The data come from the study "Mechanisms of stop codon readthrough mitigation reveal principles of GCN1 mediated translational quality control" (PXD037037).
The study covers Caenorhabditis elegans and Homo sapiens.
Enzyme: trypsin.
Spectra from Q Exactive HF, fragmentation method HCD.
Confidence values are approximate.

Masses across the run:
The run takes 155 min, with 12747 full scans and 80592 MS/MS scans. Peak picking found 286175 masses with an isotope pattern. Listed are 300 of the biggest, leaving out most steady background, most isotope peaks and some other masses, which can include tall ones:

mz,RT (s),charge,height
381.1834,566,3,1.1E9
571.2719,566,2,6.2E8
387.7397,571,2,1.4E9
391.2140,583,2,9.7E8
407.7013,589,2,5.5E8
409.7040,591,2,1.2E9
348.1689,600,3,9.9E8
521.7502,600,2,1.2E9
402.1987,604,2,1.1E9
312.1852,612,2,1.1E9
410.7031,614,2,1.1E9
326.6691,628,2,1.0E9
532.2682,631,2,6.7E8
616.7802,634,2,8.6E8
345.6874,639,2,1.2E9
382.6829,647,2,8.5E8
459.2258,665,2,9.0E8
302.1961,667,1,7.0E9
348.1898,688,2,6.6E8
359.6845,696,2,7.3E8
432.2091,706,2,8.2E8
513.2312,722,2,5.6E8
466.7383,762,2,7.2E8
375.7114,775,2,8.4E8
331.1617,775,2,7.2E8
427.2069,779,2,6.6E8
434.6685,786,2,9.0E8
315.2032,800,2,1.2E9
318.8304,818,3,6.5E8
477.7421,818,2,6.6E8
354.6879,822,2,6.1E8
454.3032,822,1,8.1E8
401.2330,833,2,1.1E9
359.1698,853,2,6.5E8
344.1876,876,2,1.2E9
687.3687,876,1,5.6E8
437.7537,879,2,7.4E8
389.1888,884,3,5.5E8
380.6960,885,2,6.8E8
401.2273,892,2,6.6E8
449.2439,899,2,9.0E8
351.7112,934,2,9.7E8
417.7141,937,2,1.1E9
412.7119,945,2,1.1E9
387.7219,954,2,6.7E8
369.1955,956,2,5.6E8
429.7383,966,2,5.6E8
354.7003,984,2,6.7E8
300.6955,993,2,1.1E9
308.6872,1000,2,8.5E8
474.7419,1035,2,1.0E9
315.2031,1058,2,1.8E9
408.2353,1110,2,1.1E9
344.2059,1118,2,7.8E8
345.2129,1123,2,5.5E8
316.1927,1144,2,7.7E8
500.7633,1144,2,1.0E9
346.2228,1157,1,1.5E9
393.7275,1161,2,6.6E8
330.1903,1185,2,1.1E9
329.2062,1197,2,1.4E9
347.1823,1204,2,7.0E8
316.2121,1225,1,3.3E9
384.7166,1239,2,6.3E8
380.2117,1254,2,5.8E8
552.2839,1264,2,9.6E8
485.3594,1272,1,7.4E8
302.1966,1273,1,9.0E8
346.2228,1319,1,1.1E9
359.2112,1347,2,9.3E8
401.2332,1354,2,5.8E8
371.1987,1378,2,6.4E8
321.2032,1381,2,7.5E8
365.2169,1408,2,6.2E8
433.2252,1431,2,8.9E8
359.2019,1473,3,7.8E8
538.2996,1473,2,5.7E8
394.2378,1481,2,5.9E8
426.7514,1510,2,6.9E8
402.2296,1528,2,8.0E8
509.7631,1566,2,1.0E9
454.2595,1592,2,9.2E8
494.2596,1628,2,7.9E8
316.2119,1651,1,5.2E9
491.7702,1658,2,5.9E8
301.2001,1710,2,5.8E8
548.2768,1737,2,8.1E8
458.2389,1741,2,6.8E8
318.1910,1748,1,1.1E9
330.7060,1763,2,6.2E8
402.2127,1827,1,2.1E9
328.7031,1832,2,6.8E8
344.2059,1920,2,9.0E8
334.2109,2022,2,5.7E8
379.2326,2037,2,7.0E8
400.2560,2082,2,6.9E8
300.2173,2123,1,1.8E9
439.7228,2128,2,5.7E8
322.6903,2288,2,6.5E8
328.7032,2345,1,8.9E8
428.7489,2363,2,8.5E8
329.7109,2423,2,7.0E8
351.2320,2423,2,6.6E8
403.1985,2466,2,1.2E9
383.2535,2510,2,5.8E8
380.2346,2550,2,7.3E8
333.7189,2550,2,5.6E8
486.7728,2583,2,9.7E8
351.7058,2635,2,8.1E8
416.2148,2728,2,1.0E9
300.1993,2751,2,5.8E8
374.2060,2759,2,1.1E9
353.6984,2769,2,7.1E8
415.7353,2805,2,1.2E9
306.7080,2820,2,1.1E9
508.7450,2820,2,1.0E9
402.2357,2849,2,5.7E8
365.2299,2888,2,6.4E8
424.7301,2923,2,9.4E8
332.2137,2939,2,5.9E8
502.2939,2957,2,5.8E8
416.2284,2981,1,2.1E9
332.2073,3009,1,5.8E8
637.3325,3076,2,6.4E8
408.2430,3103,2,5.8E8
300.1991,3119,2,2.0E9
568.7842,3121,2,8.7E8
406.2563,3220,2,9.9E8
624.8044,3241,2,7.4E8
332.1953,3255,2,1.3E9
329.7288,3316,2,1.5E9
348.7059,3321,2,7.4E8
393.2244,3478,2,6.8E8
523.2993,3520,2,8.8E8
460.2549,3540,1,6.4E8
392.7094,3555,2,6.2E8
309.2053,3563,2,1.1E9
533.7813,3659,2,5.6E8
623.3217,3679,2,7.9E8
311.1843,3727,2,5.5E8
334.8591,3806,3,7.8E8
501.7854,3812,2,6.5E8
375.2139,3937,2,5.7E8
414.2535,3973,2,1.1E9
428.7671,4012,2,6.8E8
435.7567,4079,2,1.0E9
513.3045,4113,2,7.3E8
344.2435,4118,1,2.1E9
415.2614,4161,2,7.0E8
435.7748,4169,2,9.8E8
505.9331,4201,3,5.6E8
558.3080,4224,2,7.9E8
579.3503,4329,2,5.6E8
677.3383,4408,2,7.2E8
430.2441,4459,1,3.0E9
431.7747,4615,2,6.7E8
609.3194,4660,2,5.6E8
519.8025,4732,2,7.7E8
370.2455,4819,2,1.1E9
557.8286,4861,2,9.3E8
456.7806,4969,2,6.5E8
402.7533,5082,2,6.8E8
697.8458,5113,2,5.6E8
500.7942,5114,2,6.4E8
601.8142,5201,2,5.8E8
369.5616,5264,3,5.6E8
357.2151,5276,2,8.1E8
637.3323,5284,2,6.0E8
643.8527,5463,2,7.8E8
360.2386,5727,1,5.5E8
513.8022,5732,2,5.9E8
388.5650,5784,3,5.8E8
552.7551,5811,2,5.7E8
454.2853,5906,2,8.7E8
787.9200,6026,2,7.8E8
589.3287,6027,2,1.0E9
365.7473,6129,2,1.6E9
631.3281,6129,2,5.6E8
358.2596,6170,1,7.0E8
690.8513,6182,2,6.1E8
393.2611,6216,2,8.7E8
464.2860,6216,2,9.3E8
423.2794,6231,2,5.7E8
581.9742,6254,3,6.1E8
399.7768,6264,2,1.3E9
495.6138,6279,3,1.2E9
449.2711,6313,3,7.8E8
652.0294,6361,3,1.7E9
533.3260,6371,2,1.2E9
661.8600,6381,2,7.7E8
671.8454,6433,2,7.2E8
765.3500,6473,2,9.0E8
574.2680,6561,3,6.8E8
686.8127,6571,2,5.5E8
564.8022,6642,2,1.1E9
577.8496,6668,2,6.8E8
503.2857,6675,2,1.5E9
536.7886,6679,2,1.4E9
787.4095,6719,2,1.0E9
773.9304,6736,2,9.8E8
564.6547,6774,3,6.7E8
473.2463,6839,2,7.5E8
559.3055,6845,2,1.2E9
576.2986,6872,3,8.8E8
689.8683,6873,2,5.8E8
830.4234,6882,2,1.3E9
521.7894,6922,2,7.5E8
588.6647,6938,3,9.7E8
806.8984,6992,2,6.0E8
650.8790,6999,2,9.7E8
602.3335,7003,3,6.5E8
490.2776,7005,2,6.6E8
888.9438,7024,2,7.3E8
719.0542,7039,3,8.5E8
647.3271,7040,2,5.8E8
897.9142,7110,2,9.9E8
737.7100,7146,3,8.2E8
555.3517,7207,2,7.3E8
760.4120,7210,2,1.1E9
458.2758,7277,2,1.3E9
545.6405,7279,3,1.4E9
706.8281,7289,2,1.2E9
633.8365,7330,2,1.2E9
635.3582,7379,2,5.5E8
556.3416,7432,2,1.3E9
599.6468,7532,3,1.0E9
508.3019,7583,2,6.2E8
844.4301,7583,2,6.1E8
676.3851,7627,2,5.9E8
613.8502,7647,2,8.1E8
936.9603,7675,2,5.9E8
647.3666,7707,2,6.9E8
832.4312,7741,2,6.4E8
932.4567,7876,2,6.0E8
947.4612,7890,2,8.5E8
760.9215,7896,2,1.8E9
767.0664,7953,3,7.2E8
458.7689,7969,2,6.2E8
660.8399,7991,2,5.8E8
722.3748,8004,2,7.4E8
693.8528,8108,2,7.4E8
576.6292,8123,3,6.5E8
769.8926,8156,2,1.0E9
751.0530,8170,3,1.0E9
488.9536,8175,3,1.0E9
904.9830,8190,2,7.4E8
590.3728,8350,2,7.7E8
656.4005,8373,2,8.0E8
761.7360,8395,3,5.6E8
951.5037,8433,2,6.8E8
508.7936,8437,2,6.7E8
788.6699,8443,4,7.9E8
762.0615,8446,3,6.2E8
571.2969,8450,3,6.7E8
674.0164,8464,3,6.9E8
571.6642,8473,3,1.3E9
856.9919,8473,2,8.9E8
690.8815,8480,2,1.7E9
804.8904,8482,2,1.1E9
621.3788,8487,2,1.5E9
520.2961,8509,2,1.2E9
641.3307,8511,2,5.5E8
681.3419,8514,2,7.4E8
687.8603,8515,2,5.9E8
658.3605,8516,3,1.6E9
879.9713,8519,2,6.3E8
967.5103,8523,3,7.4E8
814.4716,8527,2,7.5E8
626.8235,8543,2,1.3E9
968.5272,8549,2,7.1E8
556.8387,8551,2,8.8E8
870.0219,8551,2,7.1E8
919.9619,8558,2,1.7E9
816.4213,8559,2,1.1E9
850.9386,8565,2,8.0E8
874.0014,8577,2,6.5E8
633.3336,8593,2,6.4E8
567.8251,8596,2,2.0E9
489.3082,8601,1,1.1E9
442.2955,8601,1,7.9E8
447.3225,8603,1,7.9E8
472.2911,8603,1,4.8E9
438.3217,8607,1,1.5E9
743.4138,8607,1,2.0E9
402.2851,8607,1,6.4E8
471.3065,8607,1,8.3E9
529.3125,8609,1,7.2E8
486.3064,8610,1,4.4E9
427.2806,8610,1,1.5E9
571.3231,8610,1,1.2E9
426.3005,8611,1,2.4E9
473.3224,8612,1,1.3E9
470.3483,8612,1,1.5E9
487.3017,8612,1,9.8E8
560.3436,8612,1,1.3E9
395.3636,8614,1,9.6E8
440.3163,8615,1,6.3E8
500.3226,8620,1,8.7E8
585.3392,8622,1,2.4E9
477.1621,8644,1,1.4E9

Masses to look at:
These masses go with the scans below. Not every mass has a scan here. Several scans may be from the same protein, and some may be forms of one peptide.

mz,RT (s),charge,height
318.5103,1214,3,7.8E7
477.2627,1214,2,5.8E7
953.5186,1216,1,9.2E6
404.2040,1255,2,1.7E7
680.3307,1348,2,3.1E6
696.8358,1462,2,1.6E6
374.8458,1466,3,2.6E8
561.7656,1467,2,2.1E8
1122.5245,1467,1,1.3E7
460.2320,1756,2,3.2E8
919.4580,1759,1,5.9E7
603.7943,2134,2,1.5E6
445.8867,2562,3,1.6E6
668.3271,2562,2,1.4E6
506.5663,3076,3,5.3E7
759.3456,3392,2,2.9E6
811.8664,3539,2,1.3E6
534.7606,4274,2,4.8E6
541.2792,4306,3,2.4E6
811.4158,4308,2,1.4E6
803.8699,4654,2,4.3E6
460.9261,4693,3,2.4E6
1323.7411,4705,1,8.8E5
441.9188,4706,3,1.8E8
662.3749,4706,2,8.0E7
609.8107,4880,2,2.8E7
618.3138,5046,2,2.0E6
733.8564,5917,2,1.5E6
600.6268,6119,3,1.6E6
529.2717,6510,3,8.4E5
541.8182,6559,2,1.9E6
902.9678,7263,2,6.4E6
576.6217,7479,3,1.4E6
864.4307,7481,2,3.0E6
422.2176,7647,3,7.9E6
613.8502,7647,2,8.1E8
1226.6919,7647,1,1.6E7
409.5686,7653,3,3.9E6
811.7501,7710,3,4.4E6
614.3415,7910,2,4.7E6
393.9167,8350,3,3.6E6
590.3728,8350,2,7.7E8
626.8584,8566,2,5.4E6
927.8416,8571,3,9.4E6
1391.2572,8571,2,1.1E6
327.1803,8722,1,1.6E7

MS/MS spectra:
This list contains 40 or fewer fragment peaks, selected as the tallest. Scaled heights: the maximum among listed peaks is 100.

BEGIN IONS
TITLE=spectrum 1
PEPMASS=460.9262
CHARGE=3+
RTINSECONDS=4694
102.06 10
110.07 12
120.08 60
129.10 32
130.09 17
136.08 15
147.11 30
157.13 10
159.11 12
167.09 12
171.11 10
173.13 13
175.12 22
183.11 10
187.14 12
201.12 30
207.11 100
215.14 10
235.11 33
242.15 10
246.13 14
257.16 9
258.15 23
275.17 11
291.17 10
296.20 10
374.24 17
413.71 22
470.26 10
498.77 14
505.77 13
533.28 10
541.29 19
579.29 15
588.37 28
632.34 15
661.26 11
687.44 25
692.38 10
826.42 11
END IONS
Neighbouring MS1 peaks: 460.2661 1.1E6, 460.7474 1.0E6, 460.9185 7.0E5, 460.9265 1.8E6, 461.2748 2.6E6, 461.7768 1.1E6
Assigned peaks: imm E = 102.06; imm H = 110.07; a2 = 173.13; y1 = 175.12; b2-H2O = 183.11; b2 = 201.12; VAA internal = 242.15; SVA internal = 258.15; y7^2 = 413.71; y8^2 = 470.26; y9^2 = 505.77; y5 = 533.28; y10^2 = 541.29; y6 = 632.34; y7 = 826.42
Top hit: ISVAALH(+57.02)VTEGAR 90%

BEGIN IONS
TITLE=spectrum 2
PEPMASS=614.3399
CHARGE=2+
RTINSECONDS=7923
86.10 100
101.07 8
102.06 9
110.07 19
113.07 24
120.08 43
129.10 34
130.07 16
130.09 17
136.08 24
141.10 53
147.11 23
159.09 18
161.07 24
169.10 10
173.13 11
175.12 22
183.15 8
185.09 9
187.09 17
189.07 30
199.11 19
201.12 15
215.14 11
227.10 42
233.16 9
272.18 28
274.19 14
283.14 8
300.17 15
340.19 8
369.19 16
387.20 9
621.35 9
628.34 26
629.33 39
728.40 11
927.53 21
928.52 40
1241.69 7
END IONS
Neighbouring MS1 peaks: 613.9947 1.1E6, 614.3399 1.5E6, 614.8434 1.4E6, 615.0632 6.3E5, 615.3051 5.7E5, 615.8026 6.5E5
Assigned peaks: imm L/I = 86.10; imm E = 102.06; imm W = 159.09; y1 = 175.12; a2 = 272.18; y2 = 274.19; b2 = 300.17; b3-H2O = 369.19; b3 = 387.20; y5 = 629.33; y6 = 728.40; y8 = 928.52
Top hit: LWSLVPQ(+0.98)EVR 95%

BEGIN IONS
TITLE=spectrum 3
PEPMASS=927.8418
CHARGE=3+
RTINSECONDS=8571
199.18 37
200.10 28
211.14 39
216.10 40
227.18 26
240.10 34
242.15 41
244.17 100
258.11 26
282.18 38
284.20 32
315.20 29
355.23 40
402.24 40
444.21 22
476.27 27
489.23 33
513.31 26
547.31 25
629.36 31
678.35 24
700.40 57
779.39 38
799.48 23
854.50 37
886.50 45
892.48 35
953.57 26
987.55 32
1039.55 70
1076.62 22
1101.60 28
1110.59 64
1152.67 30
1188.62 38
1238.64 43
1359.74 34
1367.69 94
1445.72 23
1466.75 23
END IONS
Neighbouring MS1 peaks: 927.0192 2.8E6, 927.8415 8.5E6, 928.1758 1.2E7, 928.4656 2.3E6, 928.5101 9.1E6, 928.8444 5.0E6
Assigned peaks: a2 = 199.18; AQ internal = 200.10; QS internal = 216.10; b2 = 227.18; EQ-H2O internal = 240.10; QI internal = 242.15; y2 = 244.17; EQ internal = 258.11; b3 = 284.20; y3 = 315.20; b4 = 355.23; y4 = 402.24; y6 = 629.36; y7 = 700.40; y8 = 799.48; b9 = 854.50; y9 = 886.50; b10 = 953.57; y10 = 987.55; y11 = 1101.60; b12 = 1152.67; y12 = 1188.62; y14 = 1445.72
Top hit: LLGALSALDVAQIAEQSNTSVANLSAPK 99%
Apparently also in the isolation window: SSTNVEQAFLTMASEIK, 2+, precursor 928.46. Ions: y4 = 476.27; b5 = 489.23; y5 = 547.31; y6 = 678.35; y7 = 779.39; y8 = 892.48; y9 = 1039.55; y10 = 1110.59; y11 = 1238.64; y12 = 1367.69; y13 = 1466.75

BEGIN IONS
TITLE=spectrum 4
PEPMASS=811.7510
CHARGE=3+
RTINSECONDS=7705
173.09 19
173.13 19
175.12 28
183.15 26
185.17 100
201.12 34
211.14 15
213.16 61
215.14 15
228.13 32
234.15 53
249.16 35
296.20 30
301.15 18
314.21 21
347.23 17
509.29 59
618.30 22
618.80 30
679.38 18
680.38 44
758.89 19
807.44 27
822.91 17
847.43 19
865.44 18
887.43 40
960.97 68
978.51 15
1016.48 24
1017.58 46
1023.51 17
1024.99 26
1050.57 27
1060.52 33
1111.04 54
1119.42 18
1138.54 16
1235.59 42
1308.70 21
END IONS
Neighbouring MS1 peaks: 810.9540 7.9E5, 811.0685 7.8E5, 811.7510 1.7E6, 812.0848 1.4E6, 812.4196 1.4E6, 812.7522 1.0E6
Assigned peaks: TA internal = 173.09; a2 = 185.17; y4-NH3^2 = 201.12; b2 = 213.16; LT internal = 215.14; y2 = 234.15; b3-H2O = 296.20; TAQ internal = 301.15; b3 = 314.21; y3 = 347.23; y14^2 = 758.89; y15^2 = 822.91; y16^2 = 887.43; y17^2 = 960.97; y18-NH3^2 = 1016.48; y18^2 = 1024.99; y19^2 = 1060.52; y20^2 = 1111.04
Top hit: VLTAQFEQAEERADIAENALSK 90%

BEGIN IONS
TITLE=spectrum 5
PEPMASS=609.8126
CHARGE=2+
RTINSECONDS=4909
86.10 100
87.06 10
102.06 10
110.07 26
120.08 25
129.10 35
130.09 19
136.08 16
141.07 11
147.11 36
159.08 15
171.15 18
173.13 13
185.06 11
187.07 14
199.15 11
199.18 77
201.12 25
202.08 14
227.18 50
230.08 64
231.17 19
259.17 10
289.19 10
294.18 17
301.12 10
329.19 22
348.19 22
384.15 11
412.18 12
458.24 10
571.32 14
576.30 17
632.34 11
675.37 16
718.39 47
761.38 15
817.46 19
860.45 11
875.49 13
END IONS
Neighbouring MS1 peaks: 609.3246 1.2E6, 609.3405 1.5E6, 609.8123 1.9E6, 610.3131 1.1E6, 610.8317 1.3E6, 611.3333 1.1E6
Assigned peaks: imm L/I = 86.10; imm N = 87.06; imm E = 102.06; imm F = 120.08; a2 = 159.08; b2 = 187.07; b3 = 301.12; y3 = 329.19; b4-H2O = 384.15; y4 = 458.24; y5 = 571.32; y6 = 718.39; b7 = 761.38; y7 = 817.46
Top hit: GENTVFLQ(+0.98)GPR 99%

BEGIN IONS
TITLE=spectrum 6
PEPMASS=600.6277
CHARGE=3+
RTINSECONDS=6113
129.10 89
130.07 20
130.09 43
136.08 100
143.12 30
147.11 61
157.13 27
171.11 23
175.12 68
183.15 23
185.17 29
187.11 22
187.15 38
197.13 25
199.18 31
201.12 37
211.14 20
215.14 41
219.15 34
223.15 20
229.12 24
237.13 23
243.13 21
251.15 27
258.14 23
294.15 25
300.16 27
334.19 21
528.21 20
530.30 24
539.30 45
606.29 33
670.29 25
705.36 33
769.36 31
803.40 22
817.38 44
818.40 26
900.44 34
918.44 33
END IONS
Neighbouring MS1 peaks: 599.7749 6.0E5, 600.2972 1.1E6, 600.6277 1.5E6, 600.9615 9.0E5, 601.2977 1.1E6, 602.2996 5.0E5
Assigned peaks: y1-H2O = 129.10; y1-NH3 = 130.09; imm Y = 136.08; y1 = 147.11; y2 = 294.15; b5 = 539.30; y5-CH4SO = 606.29; y5 = 670.29; y6-CH4SO = 705.36; y6 = 769.36; b7 = 817.38; precursor^2 = 900.44; b8 = 918.44
Top hit: VRGPEYDTLVDNFM(+15.99)K 99%

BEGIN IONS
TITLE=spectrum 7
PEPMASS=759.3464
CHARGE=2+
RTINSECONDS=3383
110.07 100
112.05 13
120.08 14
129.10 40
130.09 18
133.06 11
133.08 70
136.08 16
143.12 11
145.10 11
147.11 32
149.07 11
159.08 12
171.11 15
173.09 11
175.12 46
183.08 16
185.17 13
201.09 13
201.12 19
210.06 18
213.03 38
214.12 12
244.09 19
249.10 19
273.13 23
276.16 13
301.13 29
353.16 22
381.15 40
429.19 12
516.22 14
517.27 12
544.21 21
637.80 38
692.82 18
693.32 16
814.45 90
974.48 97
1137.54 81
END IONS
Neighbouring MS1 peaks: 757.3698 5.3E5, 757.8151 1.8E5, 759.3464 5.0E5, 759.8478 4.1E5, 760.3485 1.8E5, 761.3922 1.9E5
Assigned peaks: imm H = 110.07; imm Y = 136.08; y1 = 175.12; TV internal = 201.12; VN internal = 214.12; b2 = 244.09; HY-CO internal = 273.13; HY internal = 301.13; a3 = 353.16; b3 = 381.15; QHY internal = 429.19; a4 = 516.22; y4 = 517.27; b4 = 544.21; y10^2 = 637.80; y11-H2O^2 = 692.82; y11-NH3^2 = 693.32; y7 = 814.45; y8 = 974.48; y9 = 1137.54
Top hit: N(+0.98)QHYC(+57.02)PTVNVER 75%; alternatively NQ(+0.98)HYC(+57.02)PTVNVER 25%
The fragments leave the site open.

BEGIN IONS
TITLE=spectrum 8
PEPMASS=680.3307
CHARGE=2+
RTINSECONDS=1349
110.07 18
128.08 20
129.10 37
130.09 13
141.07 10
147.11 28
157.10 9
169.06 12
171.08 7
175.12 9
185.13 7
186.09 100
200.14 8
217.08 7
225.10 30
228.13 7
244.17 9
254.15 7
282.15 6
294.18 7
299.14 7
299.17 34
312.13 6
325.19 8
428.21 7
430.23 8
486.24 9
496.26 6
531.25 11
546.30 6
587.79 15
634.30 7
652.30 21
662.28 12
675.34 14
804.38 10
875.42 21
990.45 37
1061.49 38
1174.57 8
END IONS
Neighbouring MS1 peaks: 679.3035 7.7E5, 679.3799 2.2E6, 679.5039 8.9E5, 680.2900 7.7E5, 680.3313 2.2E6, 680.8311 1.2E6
Assigned peaks: y1-H2O = 129.10; y1-NH3 = 130.09; y1 = 147.11; b2-NH3 = 169.06; LA internal = 185.13; b2 = 186.09; NL-CO internal = 200.14; NL internal = 228.13; b3-NH3 = 282.15; b3 = 299.17; y9^2 = 531.25; y4 = 546.30; y10^2 = 587.79; y5 = 675.34; y6 = 804.38; y7 = 875.42; y8 = 990.45; y9 = 1061.49; y10 = 1174.57
Top hit: ANLADAEERNEK 99%

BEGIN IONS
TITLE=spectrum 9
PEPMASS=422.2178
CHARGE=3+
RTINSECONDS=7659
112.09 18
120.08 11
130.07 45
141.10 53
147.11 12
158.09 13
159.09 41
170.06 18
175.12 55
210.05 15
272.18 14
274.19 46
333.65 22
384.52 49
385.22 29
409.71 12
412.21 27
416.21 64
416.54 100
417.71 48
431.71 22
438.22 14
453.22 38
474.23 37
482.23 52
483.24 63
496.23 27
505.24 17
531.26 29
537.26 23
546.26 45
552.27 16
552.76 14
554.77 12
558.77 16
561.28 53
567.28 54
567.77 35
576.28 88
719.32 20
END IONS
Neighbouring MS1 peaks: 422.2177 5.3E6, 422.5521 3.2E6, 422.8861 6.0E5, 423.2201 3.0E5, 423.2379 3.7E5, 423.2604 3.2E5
Assigned peaks: imm R-NH3 = 112.09; y1-NH3 = 158.09; imm W = 159.09; y1 = 175.12; a2 = 272.18; y2 = 274.19; y5^2 = 333.65; y9^3 = 384.52; precursor-H2O^3 = 416.21; precursor-NH3^3 = 416.54; y8-H2O^2 = 474.23; y8^2 = 483.24; y9-H2O^2 = 567.28; y9-NH3^2 = 567.77; y9^2 = 576.28
Top hit: LWSLVPQEVR, carrying a calcium ion in place of two protons (+37.947 Da) at an undetermined site 90%

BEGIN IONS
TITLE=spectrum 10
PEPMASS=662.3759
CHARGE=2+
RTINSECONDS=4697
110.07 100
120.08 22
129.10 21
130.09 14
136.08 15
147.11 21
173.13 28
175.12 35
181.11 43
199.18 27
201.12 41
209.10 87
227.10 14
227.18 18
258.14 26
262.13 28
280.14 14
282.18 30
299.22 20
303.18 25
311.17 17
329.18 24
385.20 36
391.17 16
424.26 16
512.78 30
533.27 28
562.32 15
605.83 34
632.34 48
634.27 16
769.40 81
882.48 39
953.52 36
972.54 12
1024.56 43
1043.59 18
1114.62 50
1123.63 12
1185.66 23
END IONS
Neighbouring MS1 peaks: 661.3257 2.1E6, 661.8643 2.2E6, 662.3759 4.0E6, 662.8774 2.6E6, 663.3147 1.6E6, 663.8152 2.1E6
Relative to scan 1, the neutral mass is about 57.02 Da lighter. Recurring here: that scan's b2, y1, y5 and y6. Shifted by that mass, divided by the ion's charge: that scan's y7 to 769.40, y7^2 to 385.20, y10^2 to 512.78.
Assigned peaks: imm H = 110.07; a2 = 173.13; y1 = 175.12; b2 = 201.12; SVA internal = 258.14; b3-H2O = 282.18; y3 = 303.18; SVAA internal = 329.18; y7^2 = 385.20; b5-H2O = 424.26; y10^2 = 512.78; y5 = 533.27; y11^2 = 562.32; y12^2 = 605.83; y6 = 632.34; y7 = 769.40; y8 = 882.48; y9 = 953.52; y10 = 1024.56; y11 = 1123.63
Top hit: ISVAALHVTEGAR 99%

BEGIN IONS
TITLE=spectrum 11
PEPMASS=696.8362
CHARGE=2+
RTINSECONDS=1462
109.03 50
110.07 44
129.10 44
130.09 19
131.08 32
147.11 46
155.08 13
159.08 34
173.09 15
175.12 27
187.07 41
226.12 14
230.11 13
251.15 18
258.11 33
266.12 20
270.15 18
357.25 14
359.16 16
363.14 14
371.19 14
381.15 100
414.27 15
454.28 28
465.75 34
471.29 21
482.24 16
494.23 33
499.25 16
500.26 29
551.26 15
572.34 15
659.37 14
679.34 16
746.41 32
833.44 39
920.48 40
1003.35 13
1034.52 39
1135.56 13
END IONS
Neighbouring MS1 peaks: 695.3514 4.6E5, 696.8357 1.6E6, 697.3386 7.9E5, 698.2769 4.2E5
Assigned peaks: y1-H2O = 129.10; y1-NH3 = 130.09; y1 = 147.11; GP internal = 155.08; a2 = 159.08; AT internal = 173.09; b2 = 187.07; a3 = 230.11; b3 = 258.11; y3 = 357.25; b4 = 359.16; y4 = 414.27; y5 = 471.29; y6 = 572.34; y7 = 659.37; y8 = 746.41; y9 = 833.44; y10 = 920.48; y11 = 1034.52; y12 = 1135.56
Top hit: ADATNSSSSTGGPIK 99%

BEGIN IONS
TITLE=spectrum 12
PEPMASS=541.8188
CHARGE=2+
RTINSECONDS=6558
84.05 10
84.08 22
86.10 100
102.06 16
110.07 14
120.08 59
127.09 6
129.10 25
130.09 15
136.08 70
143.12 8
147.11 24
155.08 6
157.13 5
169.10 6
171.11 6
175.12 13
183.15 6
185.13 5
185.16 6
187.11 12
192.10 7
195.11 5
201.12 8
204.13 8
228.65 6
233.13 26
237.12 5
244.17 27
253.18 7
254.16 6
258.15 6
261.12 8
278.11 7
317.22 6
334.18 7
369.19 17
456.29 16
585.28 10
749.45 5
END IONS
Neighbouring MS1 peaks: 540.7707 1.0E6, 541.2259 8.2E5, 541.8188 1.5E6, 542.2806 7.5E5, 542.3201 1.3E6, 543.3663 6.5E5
Assigned peaks: imm K-NH3 = 84.08; imm L/I = 86.10; imm F = 120.08; y1-H2O = 129.10; y1-NH3 = 130.09; imm Y = 136.08; a2 = 143.12; y1 = 147.11; b2 = 171.11; y2-NH3 = 187.11; y2 = 204.13; y3 = 317.22; b3 = 334.18; y6 = 749.45
Top hit: LGYFK(+58.01)VLGK 60%; alternatively anything else 40%

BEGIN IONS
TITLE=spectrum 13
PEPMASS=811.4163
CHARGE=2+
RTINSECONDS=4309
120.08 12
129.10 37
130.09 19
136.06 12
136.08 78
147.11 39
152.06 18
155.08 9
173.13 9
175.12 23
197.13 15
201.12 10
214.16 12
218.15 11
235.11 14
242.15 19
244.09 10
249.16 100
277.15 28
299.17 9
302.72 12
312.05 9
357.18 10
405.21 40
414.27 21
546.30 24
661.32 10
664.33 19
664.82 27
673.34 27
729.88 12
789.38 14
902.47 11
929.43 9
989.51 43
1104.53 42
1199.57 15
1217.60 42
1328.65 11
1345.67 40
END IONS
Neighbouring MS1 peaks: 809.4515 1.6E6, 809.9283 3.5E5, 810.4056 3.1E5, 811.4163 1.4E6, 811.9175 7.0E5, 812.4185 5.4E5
Assigned peaks: y1-H2O = 129.10; y1-NH3 = 130.09; imm Y = 136.08; y1 = 147.11; SL-CO internal = 173.13; SL internal = 201.12; IQ-CO internal = 214.16; IQ internal = 242.15; QD internal = 244.09; a2 = 249.16; b2 = 277.15; QLD internal = 357.18; b3 = 405.21; y4 = 546.30; y5 = 661.32; y11-H2O^2 = 664.33; b11-H2O^2 = 664.82; y11^2 = 673.34; y12^2 = 729.88; y6 = 789.38; y7 = 902.47; y8 = 989.51; y9 = 1104.53; y10 = 1217.60; b11-H2O = 1328.65; y11 = 1345.67
Top hit: YIQLDSLQDRNEK 99%

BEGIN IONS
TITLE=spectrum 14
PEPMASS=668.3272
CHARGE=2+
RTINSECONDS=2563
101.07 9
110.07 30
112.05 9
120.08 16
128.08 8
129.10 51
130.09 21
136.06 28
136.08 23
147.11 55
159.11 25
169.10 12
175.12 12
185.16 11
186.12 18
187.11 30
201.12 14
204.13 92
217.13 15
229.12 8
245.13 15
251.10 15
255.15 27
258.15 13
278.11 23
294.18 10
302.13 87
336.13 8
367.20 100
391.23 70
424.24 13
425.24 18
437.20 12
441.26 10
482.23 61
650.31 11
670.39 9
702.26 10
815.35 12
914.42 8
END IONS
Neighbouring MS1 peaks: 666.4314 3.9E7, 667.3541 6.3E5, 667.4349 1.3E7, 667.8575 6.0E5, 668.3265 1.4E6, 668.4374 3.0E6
Assigned peaks: imm Q = 101.07; imm H = 110.07; imm F = 120.08; y1-H2O = 129.10; y1-NH3 = 130.09; y1 = 147.11; y2-NH3 = 258.15; b3 = 336.13; b6 = 702.26; b7 = 815.35; b8 = 914.42
Top hit: (-17.03)-QSHHDNIVFQK 99%

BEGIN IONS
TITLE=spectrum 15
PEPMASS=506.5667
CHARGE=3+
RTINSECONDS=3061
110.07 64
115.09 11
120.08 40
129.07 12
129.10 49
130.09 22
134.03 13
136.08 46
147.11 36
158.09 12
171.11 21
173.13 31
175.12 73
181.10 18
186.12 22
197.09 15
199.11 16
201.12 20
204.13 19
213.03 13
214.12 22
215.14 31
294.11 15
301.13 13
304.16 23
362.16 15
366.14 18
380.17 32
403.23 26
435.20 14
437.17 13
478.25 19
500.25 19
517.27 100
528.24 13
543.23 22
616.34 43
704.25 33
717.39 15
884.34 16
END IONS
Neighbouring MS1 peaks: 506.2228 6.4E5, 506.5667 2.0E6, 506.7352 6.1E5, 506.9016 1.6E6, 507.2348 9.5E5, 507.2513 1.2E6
Assigned peaks: imm H = 110.07; imm Y = 136.08; y1-NH3 = 158.09; PT-CO internal = 171.11; TV-CO internal = 173.13; y1 = 175.12; PT-H2O internal = 181.10; VN-CO internal = 186.12; PT internal = 199.11; TV internal = 201.12; VN internal = 214.12; HY internal = 301.13; y2 = 304.16; y3 = 403.23; y4-NH3 = 500.25; y4 = 517.27; y5 = 616.34; b5 = 704.25; y6 = 717.39; b7-H2O = 884.34
Top hit: N(+0.98)QHYC(+57.02)PTVNVER 70%; alternatively NQ(+0.98)HYC(+57.02)PTVNVER 15%; alternatively anything else 15%
The fragments leave the site open.

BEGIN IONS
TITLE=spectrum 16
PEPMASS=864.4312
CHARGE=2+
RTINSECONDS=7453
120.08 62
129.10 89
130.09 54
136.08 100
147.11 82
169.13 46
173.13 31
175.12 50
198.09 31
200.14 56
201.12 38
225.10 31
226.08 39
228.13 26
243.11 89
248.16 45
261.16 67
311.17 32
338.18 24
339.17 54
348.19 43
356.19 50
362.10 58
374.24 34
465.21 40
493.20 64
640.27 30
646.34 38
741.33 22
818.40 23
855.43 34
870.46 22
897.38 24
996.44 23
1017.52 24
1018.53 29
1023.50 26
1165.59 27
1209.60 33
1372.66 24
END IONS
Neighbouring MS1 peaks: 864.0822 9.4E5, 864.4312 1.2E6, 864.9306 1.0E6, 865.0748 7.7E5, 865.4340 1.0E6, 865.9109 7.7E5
Assigned peaks: y1-H2O = 129.10; y1-NH3 = 130.09; imm Y = 136.08; y1 = 147.11; NL-CO internal = 200.14; b2-H2O = 225.10; b2-NH3 = 226.08; NL internal = 228.13; b2 = 243.11; y2 = 261.16; b3-H2O = 338.18; b3-NH3 = 339.17; b3 = 356.19; y3 = 374.24; precursor-H2O^2 = 855.43; y8 = 1023.50; y10 = 1209.60; y11 = 1372.66
Top hit: QNLYSVEYDELINK 99%

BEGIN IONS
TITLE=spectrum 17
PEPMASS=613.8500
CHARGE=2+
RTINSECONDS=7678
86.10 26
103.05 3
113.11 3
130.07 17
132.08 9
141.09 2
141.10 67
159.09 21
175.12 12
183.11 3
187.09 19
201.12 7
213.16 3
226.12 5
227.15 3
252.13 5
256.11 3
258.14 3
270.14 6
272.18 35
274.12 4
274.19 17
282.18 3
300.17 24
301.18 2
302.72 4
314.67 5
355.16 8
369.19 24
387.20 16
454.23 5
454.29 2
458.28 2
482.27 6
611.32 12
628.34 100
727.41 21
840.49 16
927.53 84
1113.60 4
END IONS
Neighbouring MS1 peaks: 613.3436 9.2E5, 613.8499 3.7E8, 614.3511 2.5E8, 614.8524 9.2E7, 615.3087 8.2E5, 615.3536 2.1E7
Against scan 2, this peptide measures about 0.98 Da lighter. Shared peaks include scan 2's b2, b3, y1 and y2. Shifted by that mass: that scan's y5 to 628.34, y6 to 727.41, y8 to 927.53.
Assigned peaks: imm L/I = 86.10; imm W = 159.09; y1 = 175.12; SL-H2O internal = 183.11; SL internal = 201.12; LV internal = 213.16; PQ internal = 226.12; WS-H2O internal = 256.11; a2 = 272.18; WS internal = 274.12; y2 = 274.19; b2 = 300.17; y5^2 = 314.67; PQE internal = 355.16; b3-H2O = 369.19; b3 = 387.20; VPQE internal = 454.23; b4-H2O = 482.27; y5-NH3 = 611.32; y5 = 628.34; y6 = 727.41; y7 = 840.49; y8 = 927.53; y9 = 1113.60
Top hit: LWSLVPQEVR 99%

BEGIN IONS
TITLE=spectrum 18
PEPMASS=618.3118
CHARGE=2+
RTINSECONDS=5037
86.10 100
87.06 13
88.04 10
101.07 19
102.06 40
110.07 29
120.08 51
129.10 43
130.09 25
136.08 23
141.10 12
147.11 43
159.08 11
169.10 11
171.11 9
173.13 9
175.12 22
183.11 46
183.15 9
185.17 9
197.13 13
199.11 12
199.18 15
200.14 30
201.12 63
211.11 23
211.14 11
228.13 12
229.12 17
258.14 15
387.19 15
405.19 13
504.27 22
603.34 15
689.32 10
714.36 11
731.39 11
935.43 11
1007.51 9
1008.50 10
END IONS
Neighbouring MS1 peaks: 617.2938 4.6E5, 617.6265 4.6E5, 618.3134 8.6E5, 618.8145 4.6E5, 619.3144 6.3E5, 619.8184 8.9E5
Assigned peaks: imm Q = 101.07; a1 = 102.06; imm F = 120.08; y1-H2O = 129.10; y1-NH3 = 130.09; y1 = 147.11; QV-CO internal = 200.14; a2 = 201.12; b2-H2O = 211.11; QV internal = 228.13; b2 = 229.12; y2-H2O = 258.14; y3-H2O = 387.19; y3 = 405.19; y4 = 504.27; y5 = 603.34; y6-NH3 = 714.36; y6 = 731.39; y8 = 1007.51
Top hit: EVEFQVVEEK 99%

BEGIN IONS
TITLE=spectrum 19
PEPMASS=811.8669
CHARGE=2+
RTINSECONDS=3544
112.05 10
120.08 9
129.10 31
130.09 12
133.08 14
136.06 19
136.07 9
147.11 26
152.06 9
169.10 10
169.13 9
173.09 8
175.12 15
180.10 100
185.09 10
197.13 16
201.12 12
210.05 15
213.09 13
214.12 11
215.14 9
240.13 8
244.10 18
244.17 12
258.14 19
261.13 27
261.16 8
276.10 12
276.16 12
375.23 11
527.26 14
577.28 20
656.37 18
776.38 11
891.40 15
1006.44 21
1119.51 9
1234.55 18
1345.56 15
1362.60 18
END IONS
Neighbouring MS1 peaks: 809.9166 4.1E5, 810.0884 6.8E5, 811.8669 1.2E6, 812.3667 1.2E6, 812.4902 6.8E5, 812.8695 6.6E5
Assigned peaks: y1-H2O = 129.10; y1-NH3 = 130.09; y1 = 147.11; b2-CH4SO = 197.13; y2-H2O = 258.14; b2 = 261.13; y2 = 276.16; y3 = 375.23; y5 = 577.28; y7 = 776.38; y8 = 891.40; y9 = 1006.44; y10 = 1119.51; y11 = 1234.55; y12-NH3 = 1345.56; y12 = 1362.60
Top hit: LM(+15.99)QDLDDAQSDVEK 99%

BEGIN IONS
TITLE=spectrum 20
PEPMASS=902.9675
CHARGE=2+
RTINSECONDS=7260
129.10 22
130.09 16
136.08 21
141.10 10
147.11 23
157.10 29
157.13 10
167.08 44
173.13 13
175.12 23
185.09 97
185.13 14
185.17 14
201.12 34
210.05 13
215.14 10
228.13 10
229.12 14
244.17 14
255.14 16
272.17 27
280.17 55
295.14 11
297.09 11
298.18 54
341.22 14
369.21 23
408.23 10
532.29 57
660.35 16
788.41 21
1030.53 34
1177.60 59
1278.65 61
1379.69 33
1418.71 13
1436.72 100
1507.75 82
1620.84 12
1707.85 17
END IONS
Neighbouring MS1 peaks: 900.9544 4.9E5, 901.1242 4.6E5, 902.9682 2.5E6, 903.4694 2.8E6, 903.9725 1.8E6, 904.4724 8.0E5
Assigned peaks: imm Y = 136.08; a2 = 157.10; IA-CO internal = 157.13; b2-H2O = 167.08; SI-CO internal = 173.13; y1 = 175.12; b2 = 185.09; IA internal = 185.13; SI internal = 201.12; y2-NH3 = 255.14; y2 = 272.17; b3-H2O = 280.17; b3 = 298.18; a4 = 341.22; b4 = 369.21; b5-H2O = 408.23; y4 = 532.29; y5 = 660.35; y8 = 1030.53; y9 = 1177.60; y10 = 1278.65; y11 = 1379.69; y12-H2O = 1418.71; y12 = 1436.72; y13 = 1507.75; y14 = 1620.84
Top hit: PSIAGTTFEIQQPYPR 99%

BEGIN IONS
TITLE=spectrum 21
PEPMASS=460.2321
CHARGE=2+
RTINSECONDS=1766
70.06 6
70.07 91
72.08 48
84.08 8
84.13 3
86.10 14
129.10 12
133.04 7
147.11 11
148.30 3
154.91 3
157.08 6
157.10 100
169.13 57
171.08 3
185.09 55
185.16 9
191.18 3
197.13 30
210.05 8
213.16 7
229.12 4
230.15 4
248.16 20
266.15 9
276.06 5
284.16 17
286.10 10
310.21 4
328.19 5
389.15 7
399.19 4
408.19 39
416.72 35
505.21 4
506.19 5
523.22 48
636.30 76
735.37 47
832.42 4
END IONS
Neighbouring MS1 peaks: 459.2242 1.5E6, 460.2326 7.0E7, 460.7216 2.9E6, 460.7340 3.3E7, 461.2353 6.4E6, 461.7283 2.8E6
Assigned peaks: imm P = 70.07; imm V = 72.08; imm K-NH3 = 84.08; imm L/I = 86.10; y1-H2O = 129.10; imm C(cam) = 133.04; y1 = 147.11; a2 = 157.10; PV-CO internal = 169.13; b2 = 185.09; VI-CO internal = 185.16; PV internal = 197.13; VI internal = 213.16; ID internal = 229.12; y2-H2O = 230.15; y2 = 248.16; b3-H2O = 266.15; DC(+57.02) internal = 276.06; b3 = 284.16; PVI internal = 310.21; VID internal = 328.19; y3 = 408.19; y7^2 = 416.72; y4-H2O = 505.21; y4-NH3 = 506.19; y4 = 523.22; y5 = 636.30; y6 = 735.37; y7 = 832.42
Top hit: SPVIDC(+57.02)TK 99%

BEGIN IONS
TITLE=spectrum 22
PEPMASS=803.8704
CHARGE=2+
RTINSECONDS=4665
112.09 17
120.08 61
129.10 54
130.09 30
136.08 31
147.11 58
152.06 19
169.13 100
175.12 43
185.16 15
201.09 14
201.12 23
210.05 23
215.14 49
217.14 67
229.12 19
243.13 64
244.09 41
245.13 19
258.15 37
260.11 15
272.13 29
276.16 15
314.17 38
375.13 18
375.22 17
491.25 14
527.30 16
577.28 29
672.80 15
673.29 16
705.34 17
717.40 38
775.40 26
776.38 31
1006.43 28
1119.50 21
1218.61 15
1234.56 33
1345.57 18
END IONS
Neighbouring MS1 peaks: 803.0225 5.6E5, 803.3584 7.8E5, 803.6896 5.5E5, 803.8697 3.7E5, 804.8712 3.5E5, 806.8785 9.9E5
Against scan 19, the neutral mass is about 15.99 Da lighter. Shared peaks include scan 19's y1, y2, y3, y5, y7, y9 and y11. Moved by the same mass: that scan's b2 to 245.13.
Assigned peaks: y1-H2O = 129.10; y1-NH3 = 130.09; y1 = 147.11; a2 = 217.14; b2 = 245.13; y2-H2O = 258.15; y2 = 276.16; MQD internal = 375.13; y3 = 375.22; y5 = 577.28; y12-H2O^2 = 672.80; y12-NH3^2 = 673.29; y6 = 705.34; y7 = 776.38; y9 = 1006.43; y11 = 1234.56; y12-NH3 = 1345.57
Top hit: LMQDLDDAQSDVEK 99%

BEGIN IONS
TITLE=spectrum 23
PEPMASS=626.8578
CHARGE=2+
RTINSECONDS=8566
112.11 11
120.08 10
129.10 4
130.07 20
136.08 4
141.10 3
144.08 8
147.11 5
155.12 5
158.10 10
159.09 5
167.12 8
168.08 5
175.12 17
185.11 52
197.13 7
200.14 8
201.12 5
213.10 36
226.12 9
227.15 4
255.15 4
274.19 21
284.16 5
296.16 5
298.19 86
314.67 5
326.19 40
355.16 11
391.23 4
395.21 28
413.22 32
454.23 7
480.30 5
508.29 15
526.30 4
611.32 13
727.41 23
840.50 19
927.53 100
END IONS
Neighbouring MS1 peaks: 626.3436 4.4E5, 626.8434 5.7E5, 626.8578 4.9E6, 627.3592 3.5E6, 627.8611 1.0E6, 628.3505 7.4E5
Compared with scan 17, the neutral mass is about 26.02 Da heavier. Shared peaks include scan 17's y1, y2, y5^2, y6, y7 and y8. Shifted by that mass: that scan's b2 to 326.19, b3 to 413.22.
Assigned peaks: a1 = 112.11; imm W = 159.09; y1 = 175.12; VP internal = 197.13; SL internal = 201.12; PQ internal = 226.12; y2 = 274.19; a2 = 298.19; y5^2 = 314.67; b2 = 326.19; PQE internal = 355.16; b3-H2O = 395.21; b3 = 413.22; VPQE internal = 454.23; b4-H2O = 508.29; b4 = 526.30; y5-NH3 = 611.32; y6 = 727.41; y7 = 840.50; y8 = 927.53
Top hit: (+26.02)-LWSLVPQEVR 85%; alternatively anything else 15%

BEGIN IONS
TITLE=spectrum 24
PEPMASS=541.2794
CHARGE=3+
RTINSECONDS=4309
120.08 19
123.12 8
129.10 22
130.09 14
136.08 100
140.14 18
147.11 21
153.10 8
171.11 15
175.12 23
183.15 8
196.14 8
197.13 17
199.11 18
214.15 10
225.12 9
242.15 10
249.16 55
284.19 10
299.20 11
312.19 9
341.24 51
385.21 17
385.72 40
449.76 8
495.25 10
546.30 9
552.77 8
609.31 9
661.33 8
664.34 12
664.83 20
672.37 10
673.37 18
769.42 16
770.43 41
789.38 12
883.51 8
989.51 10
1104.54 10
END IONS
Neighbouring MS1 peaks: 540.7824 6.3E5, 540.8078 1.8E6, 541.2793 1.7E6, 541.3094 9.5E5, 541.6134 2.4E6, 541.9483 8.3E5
The same neutral mass as scan 13, at another charge and at about the same time. Recurring here: scan 13's y1, y4, y5, y6, y8 and y9.
Assigned peaks: y1-H2O = 129.10; y1-NH3 = 130.09; imm Y = 136.08; y1 = 147.11; IQ-CO internal = 214.15; IQ internal = 242.15; a2 = 249.16; y8^2 = 495.25; y4 = 546.30; y9^2 = 552.77; y10^2 = 609.31; y5 = 661.33; y11-H2O^2 = 664.34; b11-H2O^2 = 664.83; y6 = 789.38; y8 = 989.51; y9 = 1104.54
Top hit: YIQLDSLQDRNEK 99%

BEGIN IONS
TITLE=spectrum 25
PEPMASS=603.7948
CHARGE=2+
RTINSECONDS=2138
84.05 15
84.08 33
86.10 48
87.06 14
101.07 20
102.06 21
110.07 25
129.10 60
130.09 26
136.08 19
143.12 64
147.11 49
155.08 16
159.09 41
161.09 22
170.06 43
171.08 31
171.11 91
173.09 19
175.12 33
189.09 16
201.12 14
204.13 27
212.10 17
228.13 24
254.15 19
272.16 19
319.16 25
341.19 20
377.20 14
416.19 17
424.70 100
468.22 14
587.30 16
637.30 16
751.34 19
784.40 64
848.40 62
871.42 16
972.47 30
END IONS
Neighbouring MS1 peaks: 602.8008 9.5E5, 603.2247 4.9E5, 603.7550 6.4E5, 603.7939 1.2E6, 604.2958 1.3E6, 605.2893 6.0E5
Assigned peaks: imm L/I = 86.10; imm N = 87.06; a2 = 143.12; AT-H2O internal = 155.08; TS-CO internal = 161.09; TS-H2O internal = 171.08; b2 = 171.11; AT internal = 173.09; y1 = 175.12; TS internal = 189.09; PN internal = 212.10; b3-H2O = 254.15; b3 = 272.16; b4-H2O = 341.19; y7-NH3^2 = 416.19; y7^2 = 424.70; y8^2 = 468.22; y5 = 637.30; y6 = 751.34; y7-CH4SO = 784.40; y7 = 848.40; y8-CH4SO = 871.42; y9-CH4SO = 972.47
Top hit: VATSPNSDM(+15.99)LR 99%

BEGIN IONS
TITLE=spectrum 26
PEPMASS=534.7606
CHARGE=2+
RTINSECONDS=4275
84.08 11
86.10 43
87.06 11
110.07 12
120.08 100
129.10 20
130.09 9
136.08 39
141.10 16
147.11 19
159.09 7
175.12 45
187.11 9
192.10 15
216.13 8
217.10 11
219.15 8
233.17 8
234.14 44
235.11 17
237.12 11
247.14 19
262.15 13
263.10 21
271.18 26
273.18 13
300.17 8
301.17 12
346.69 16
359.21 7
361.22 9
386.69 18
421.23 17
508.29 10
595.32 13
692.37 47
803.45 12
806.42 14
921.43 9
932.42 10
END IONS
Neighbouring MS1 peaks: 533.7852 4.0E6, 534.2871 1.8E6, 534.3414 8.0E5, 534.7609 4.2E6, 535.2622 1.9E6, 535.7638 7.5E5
Assigned peaks: imm N = 87.06; imm F = 120.08; y1 = 175.12; VS internal = 187.11; FV-CO internal = 219.15; a2 = 235.11; FV internal = 247.14; y2 = 262.15; b2 = 263.10; y6^2 = 346.69; y3 = 361.22; y4 = 508.29; y5 = 595.32; y6 = 692.37; y7 = 806.42; y8 = 921.43
Top hit: FDNPSFVSR 99%

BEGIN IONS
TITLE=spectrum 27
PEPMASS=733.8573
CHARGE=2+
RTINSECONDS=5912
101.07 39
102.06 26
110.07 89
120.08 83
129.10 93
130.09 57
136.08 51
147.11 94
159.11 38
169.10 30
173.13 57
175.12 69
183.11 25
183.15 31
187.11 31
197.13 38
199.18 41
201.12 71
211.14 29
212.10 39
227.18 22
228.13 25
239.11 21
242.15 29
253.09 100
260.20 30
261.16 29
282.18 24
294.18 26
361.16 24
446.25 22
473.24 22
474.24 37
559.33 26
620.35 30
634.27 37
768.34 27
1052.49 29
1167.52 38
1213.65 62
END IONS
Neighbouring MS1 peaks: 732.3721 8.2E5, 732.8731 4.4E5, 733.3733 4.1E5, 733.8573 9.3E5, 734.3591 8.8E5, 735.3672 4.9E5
Assigned peaks: imm E = 102.06; imm F = 120.08; y1-H2O = 129.10; y1-NH3 = 130.09; y1 = 147.11; a2 = 173.13; b2-H2O = 183.11; b2 = 201.12; b3-H2O = 282.18; y2 = 294.18; y6 = 768.34; y9 = 1052.49; y10 = 1167.52
Top hit: ISVDGNLTDEEFK 99%

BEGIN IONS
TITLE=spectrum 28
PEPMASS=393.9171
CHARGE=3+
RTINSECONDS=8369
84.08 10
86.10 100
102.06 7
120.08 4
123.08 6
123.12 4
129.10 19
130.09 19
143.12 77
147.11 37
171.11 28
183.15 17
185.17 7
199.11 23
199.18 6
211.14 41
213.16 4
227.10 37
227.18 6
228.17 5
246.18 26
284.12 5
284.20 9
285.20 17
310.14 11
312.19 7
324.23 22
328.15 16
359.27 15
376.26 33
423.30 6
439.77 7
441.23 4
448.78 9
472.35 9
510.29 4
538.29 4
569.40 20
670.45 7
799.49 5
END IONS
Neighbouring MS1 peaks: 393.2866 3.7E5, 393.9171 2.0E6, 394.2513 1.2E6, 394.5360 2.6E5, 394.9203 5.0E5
Assigned peaks: imm K-NH3 = 84.08; imm L/I = 86.10; imm E = 102.06; y1-H2O = 129.10; y1-NH3 = 130.09; a2 = 143.12; y1 = 147.11; b2 = 171.11; LP-CO internal = 183.15; IV-CO internal = 185.17; TP internal = 199.11; LL-CO internal = 199.18; LP internal = 211.14; IV internal = 213.16; PE internal = 227.10; LL internal = 227.18; y2-H2O = 228.17; y2 = 246.18; b3 = 284.20; y5^2 = 285.20; PET-H2O internal = 310.14; TPL internal = 312.19; LLP internal = 324.23; PET internal = 328.15; y3 = 359.27; PLIV internal = 423.30; y8-H2O^2 = 439.77; LPET internal = 441.23; y8^2 = 448.78; y4 = 472.35; b5 = 510.29; PETPL internal = 538.29; y5 = 569.40; y6 = 670.45; y7 = 799.49
Top hit: GLLPETPLIVK 99%

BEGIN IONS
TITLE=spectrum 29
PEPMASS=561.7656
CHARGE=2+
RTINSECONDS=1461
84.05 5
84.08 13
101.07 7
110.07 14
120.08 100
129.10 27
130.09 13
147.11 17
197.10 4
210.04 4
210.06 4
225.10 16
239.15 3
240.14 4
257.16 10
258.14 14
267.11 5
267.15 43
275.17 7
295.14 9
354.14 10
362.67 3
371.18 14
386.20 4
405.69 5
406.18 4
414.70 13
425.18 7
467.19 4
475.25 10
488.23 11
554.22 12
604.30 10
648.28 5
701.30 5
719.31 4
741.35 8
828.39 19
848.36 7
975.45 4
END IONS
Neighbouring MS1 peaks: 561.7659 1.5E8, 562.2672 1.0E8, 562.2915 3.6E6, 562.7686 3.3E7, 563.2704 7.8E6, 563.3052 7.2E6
Assigned peaks: imm E-H2O = 84.05; imm K-NH3 = 84.08; imm Q = 101.07; imm H = 110.07; imm F = 120.08; y1-H2O = 129.10; y1-NH3 = 130.09; y1 = 147.11; SH-CO internal = 197.10; SH internal = 225.10; y2-H2O = 257.16; y2-NH3 = 258.14; HE internal = 267.11; a2 = 267.15; y2 = 275.17; b2 = 295.14; SHE internal = 354.14; y6-NH3^2 = 362.67; y6^2 = 371.18; y3-H2O = 386.20; y7-H2O^2 = 405.69; y7-NH3^2 = 406.18; y7^2 = 414.70; SHEA internal = 425.18; HEAE internal = 467.19; y4 = 475.25; y8^2 = 488.23; y5 = 604.30; b5 = 648.28; b6-H2O = 701.30; b6 = 719.31; y6 = 741.35; y7 = 828.39; b7 = 848.36; y8 = 975.45
Top hit: FFSHEAEQK 99%

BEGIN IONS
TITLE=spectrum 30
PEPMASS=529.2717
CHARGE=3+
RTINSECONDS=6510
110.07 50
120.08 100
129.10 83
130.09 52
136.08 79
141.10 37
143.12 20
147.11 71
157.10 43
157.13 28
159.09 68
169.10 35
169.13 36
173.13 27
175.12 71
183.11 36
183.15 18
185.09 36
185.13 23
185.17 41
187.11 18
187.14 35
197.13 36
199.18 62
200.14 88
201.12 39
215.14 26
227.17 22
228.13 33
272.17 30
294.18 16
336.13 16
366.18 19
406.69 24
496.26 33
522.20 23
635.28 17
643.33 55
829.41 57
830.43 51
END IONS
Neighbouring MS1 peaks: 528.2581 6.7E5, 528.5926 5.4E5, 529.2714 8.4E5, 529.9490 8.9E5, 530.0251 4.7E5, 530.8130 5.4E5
Assigned peaks: imm F = 120.08; y1-H2O = 129.10; y1-NH3 = 130.09; imm Y = 136.08; y1 = 147.11; a2 = 157.10; b2 = 185.09; y2 = 294.18
Top hit: SPVIDC(+57.02)TK(+58.01)LGYFK 35%; alternatively anything else 65%

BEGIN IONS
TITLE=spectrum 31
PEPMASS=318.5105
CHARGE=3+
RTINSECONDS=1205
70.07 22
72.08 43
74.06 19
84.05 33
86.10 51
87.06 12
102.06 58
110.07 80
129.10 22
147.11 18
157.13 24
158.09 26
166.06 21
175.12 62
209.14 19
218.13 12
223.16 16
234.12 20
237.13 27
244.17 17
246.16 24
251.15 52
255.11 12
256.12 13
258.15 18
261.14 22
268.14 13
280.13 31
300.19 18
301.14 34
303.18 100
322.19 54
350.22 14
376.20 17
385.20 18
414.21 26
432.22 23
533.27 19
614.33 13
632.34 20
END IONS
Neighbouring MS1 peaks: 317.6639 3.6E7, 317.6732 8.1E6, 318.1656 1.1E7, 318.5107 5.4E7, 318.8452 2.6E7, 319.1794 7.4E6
Compared with scan 10, the neutral mass is about 370.23 Da lighter. The peaks in common include scan 10's y1, y3, y5, y6 and y7^2.
Assigned peaks: imm V = 72.08; imm T = 74.06; imm E-H2O = 84.05; imm L/I = 86.10; imm E = 102.06; imm H = 110.07; a2 = 157.13; y1-NH3 = 158.09; y1 = 175.12; HV-CO internal = 209.14; LH-CO internal = 223.16; HV internal = 237.13; y2 = 246.16; LH internal = 251.15; y3 = 303.18; b3 = 322.19; LHV internal = 350.22; y7-H2O^2 = 376.20; y7^2 = 385.20; y4-H2O = 414.21; y4 = 432.22; y5 = 533.27; y6-H2O = 614.33; y6 = 632.34
Top hit: ALHVTEGAR 99%

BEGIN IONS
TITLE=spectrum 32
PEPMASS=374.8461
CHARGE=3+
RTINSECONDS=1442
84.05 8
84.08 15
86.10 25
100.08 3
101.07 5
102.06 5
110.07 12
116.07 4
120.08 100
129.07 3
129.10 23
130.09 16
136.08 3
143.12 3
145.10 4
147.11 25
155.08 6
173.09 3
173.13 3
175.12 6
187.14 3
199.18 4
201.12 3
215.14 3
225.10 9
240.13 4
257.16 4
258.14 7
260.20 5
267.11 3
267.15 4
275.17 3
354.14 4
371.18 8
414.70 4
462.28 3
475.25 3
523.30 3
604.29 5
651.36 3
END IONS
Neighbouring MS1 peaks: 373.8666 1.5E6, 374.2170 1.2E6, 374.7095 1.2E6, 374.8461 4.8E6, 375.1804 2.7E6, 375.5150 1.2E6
Same neutral mass as scan 29, in a different charge state and at about the same time. The peaks in common include scan 29's y1, y2, y4, y5, y6^2 and y7^2.
Assigned peaks: imm E-H2O = 84.05; imm K-NH3 = 84.08; imm Q = 101.07; imm E = 102.06; imm H = 110.07; imm F = 120.08; y1-H2O = 129.10; y1-NH3 = 130.09; y1 = 147.11; SH internal = 225.10; y2-H2O = 257.16; y2-NH3 = 258.14; HE internal = 267.11; a2 = 267.15; y2 = 275.17; SHE internal = 354.14; y6^2 = 371.18; y7^2 = 414.70; y4 = 475.25; y5 = 604.29
Top hit: FFSHEAEQK 99%

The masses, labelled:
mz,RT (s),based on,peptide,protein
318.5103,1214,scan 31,ALHVTEGAR,rpl-18
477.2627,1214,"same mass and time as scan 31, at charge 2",ALHVTEGAR,rpl-18
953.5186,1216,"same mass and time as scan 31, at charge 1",ALHVTEGAR,rpl-18
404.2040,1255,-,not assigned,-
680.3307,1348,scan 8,ANLADAEERNEK,myo-3
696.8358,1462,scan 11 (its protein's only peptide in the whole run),ADATNSSSSTGGPIK,rab-30 (rests on one peptide)
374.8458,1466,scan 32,FFSHEAEQK,rpl-27a
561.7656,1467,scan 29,FFSHEAEQK,rpl-27a
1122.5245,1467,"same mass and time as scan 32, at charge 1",FFSHEAEQK,rpl-27a
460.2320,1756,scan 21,SPVIDC(+57.02)TK,rpl-27a
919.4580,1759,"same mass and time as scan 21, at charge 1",SPVIDC(+57.02)TK,rpl-27a
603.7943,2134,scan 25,VATSPNSDM(+15.99)LR,idhg-1
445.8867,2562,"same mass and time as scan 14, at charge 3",(-17.03)-QSHHDNIVFQK,tfg-1
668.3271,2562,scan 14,(-17.03)-QSHHDNIVFQK,tfg-1
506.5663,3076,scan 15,N(+0.98)QHYC(+57.02)PTVNVER (site uncertain),rpl-27a
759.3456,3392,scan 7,N(+0.98)QHYC(+57.02)PTVNVER (site uncertain),rpl-27a
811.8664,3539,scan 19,LM(+15.99)QDLDDAQSDVEK,myo-3
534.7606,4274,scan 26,FDNPSFVSR,idhg-1
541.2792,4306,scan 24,YIQLDSLQDRNEK,men-1
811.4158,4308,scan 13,YIQLDSLQDRNEK,men-1
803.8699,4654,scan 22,LMQDLDDAQSDVEK,myo-3
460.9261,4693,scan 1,ISVAALH(+57.02)VTEGAR,rpl-18
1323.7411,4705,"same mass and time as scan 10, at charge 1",ISVAALHVTEGAR,rpl-18
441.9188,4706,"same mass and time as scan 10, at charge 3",ISVAALHVTEGAR,rpl-18
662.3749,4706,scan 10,ISVAALHVTEGAR,rpl-18
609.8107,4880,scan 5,GENTVFLQ(+0.98)GPR,rpl-18
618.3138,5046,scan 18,EVEFQVVEEK,myo-3
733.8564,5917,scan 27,ISVDGNLTDEEFK,myo-3
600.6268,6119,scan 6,VRGPEYDTLVDNFM(+15.99)K,men-1
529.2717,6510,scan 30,SPVIDC(+57.02)TK(+58.01)LGYFK (only a guess),"rpl-27a, if the peptide is right"
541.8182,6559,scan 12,LGYFK(+58.01)VLGK (uncertain),"rpl-27a, if the peptide is right"
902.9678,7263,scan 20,PSIAGTTFEIQQPYPR,ubxn-4
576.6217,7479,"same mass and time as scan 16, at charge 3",QNLYSVEYDELINK,men-1
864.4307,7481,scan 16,QNLYSVEYDELINK,men-1
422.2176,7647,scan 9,"LWSLVPQEVR and a calcium ion in place of two protons (+37.947 Da), position not fixed by the fragments",rpl-27a
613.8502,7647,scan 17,LWSLVPQEVR,rpl-27a
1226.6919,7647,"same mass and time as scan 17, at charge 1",LWSLVPQEVR,rpl-27a
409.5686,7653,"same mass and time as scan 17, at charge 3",LWSLVPQEVR,rpl-27a
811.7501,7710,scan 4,VLTAQFEQAEERADIAENALSK,myo-3
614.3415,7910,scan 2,LWSLVPQ(+0.98)EVR,rpl-27a
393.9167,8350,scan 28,GLLPETPLIVK,rpl-27a
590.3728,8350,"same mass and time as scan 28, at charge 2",GLLPETPLIVK,rpl-27a
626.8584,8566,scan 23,(+26.02)-LWSLVPQEVR,rpl-27a
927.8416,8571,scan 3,LLGALSALDVAQIAEQSNTSVANLSAPK,tfg-1
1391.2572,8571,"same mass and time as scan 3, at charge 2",LLGALSALDVAQIAEQSNTSVANLSAPK,tfg-1
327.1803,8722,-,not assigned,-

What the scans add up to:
- Scans 1, 5, 10 and 31: 3 peptides of Large ribosomal subunit protein eL18 (rpl-18, O45946). These scans cover residues 98-110 and 133-143 of its 188 residues.
- Scans 2, 7, 9, 15, 17, 21, 23, 28, 29 and 32: 5 peptides of Large ribosomal subunit protein uL15 (rpl-27a, Q9BKU5). These scans cover residues 66-87, 95-102, 112-122 and 125-133 of its 145 residues. Scans 12 and 30 may belong here too.
- Scans 3 and 14: 2 peptides of Protein tfg-1 (tfg-1, Q9U1W1). These scans cover residues 115-153 of its 486 residues.
- Scans 4, 8, 18, 19, 22 and 27: 5 peptides of Myosin-3 (myo-3, P12844). These scans cover residues 758-770, 909-920, 1434-1447, 1862-1871 and 1911-1932 of its 1969 residues.
- Scans 6, 13, 16 and 24: 3 peptides of Malic enzyme (men-1, Q9U296). These scans cover residues 108-120, 254-268 and 581-594 of its 620 residues.
- Scans 25 and 26: 2 peptides of Isocitrate dehydrogenase [NAD] subunit, mitochondrial (idhg-1, Q20049). These scans cover residues 22-32 and 120-128 of its 396 residues.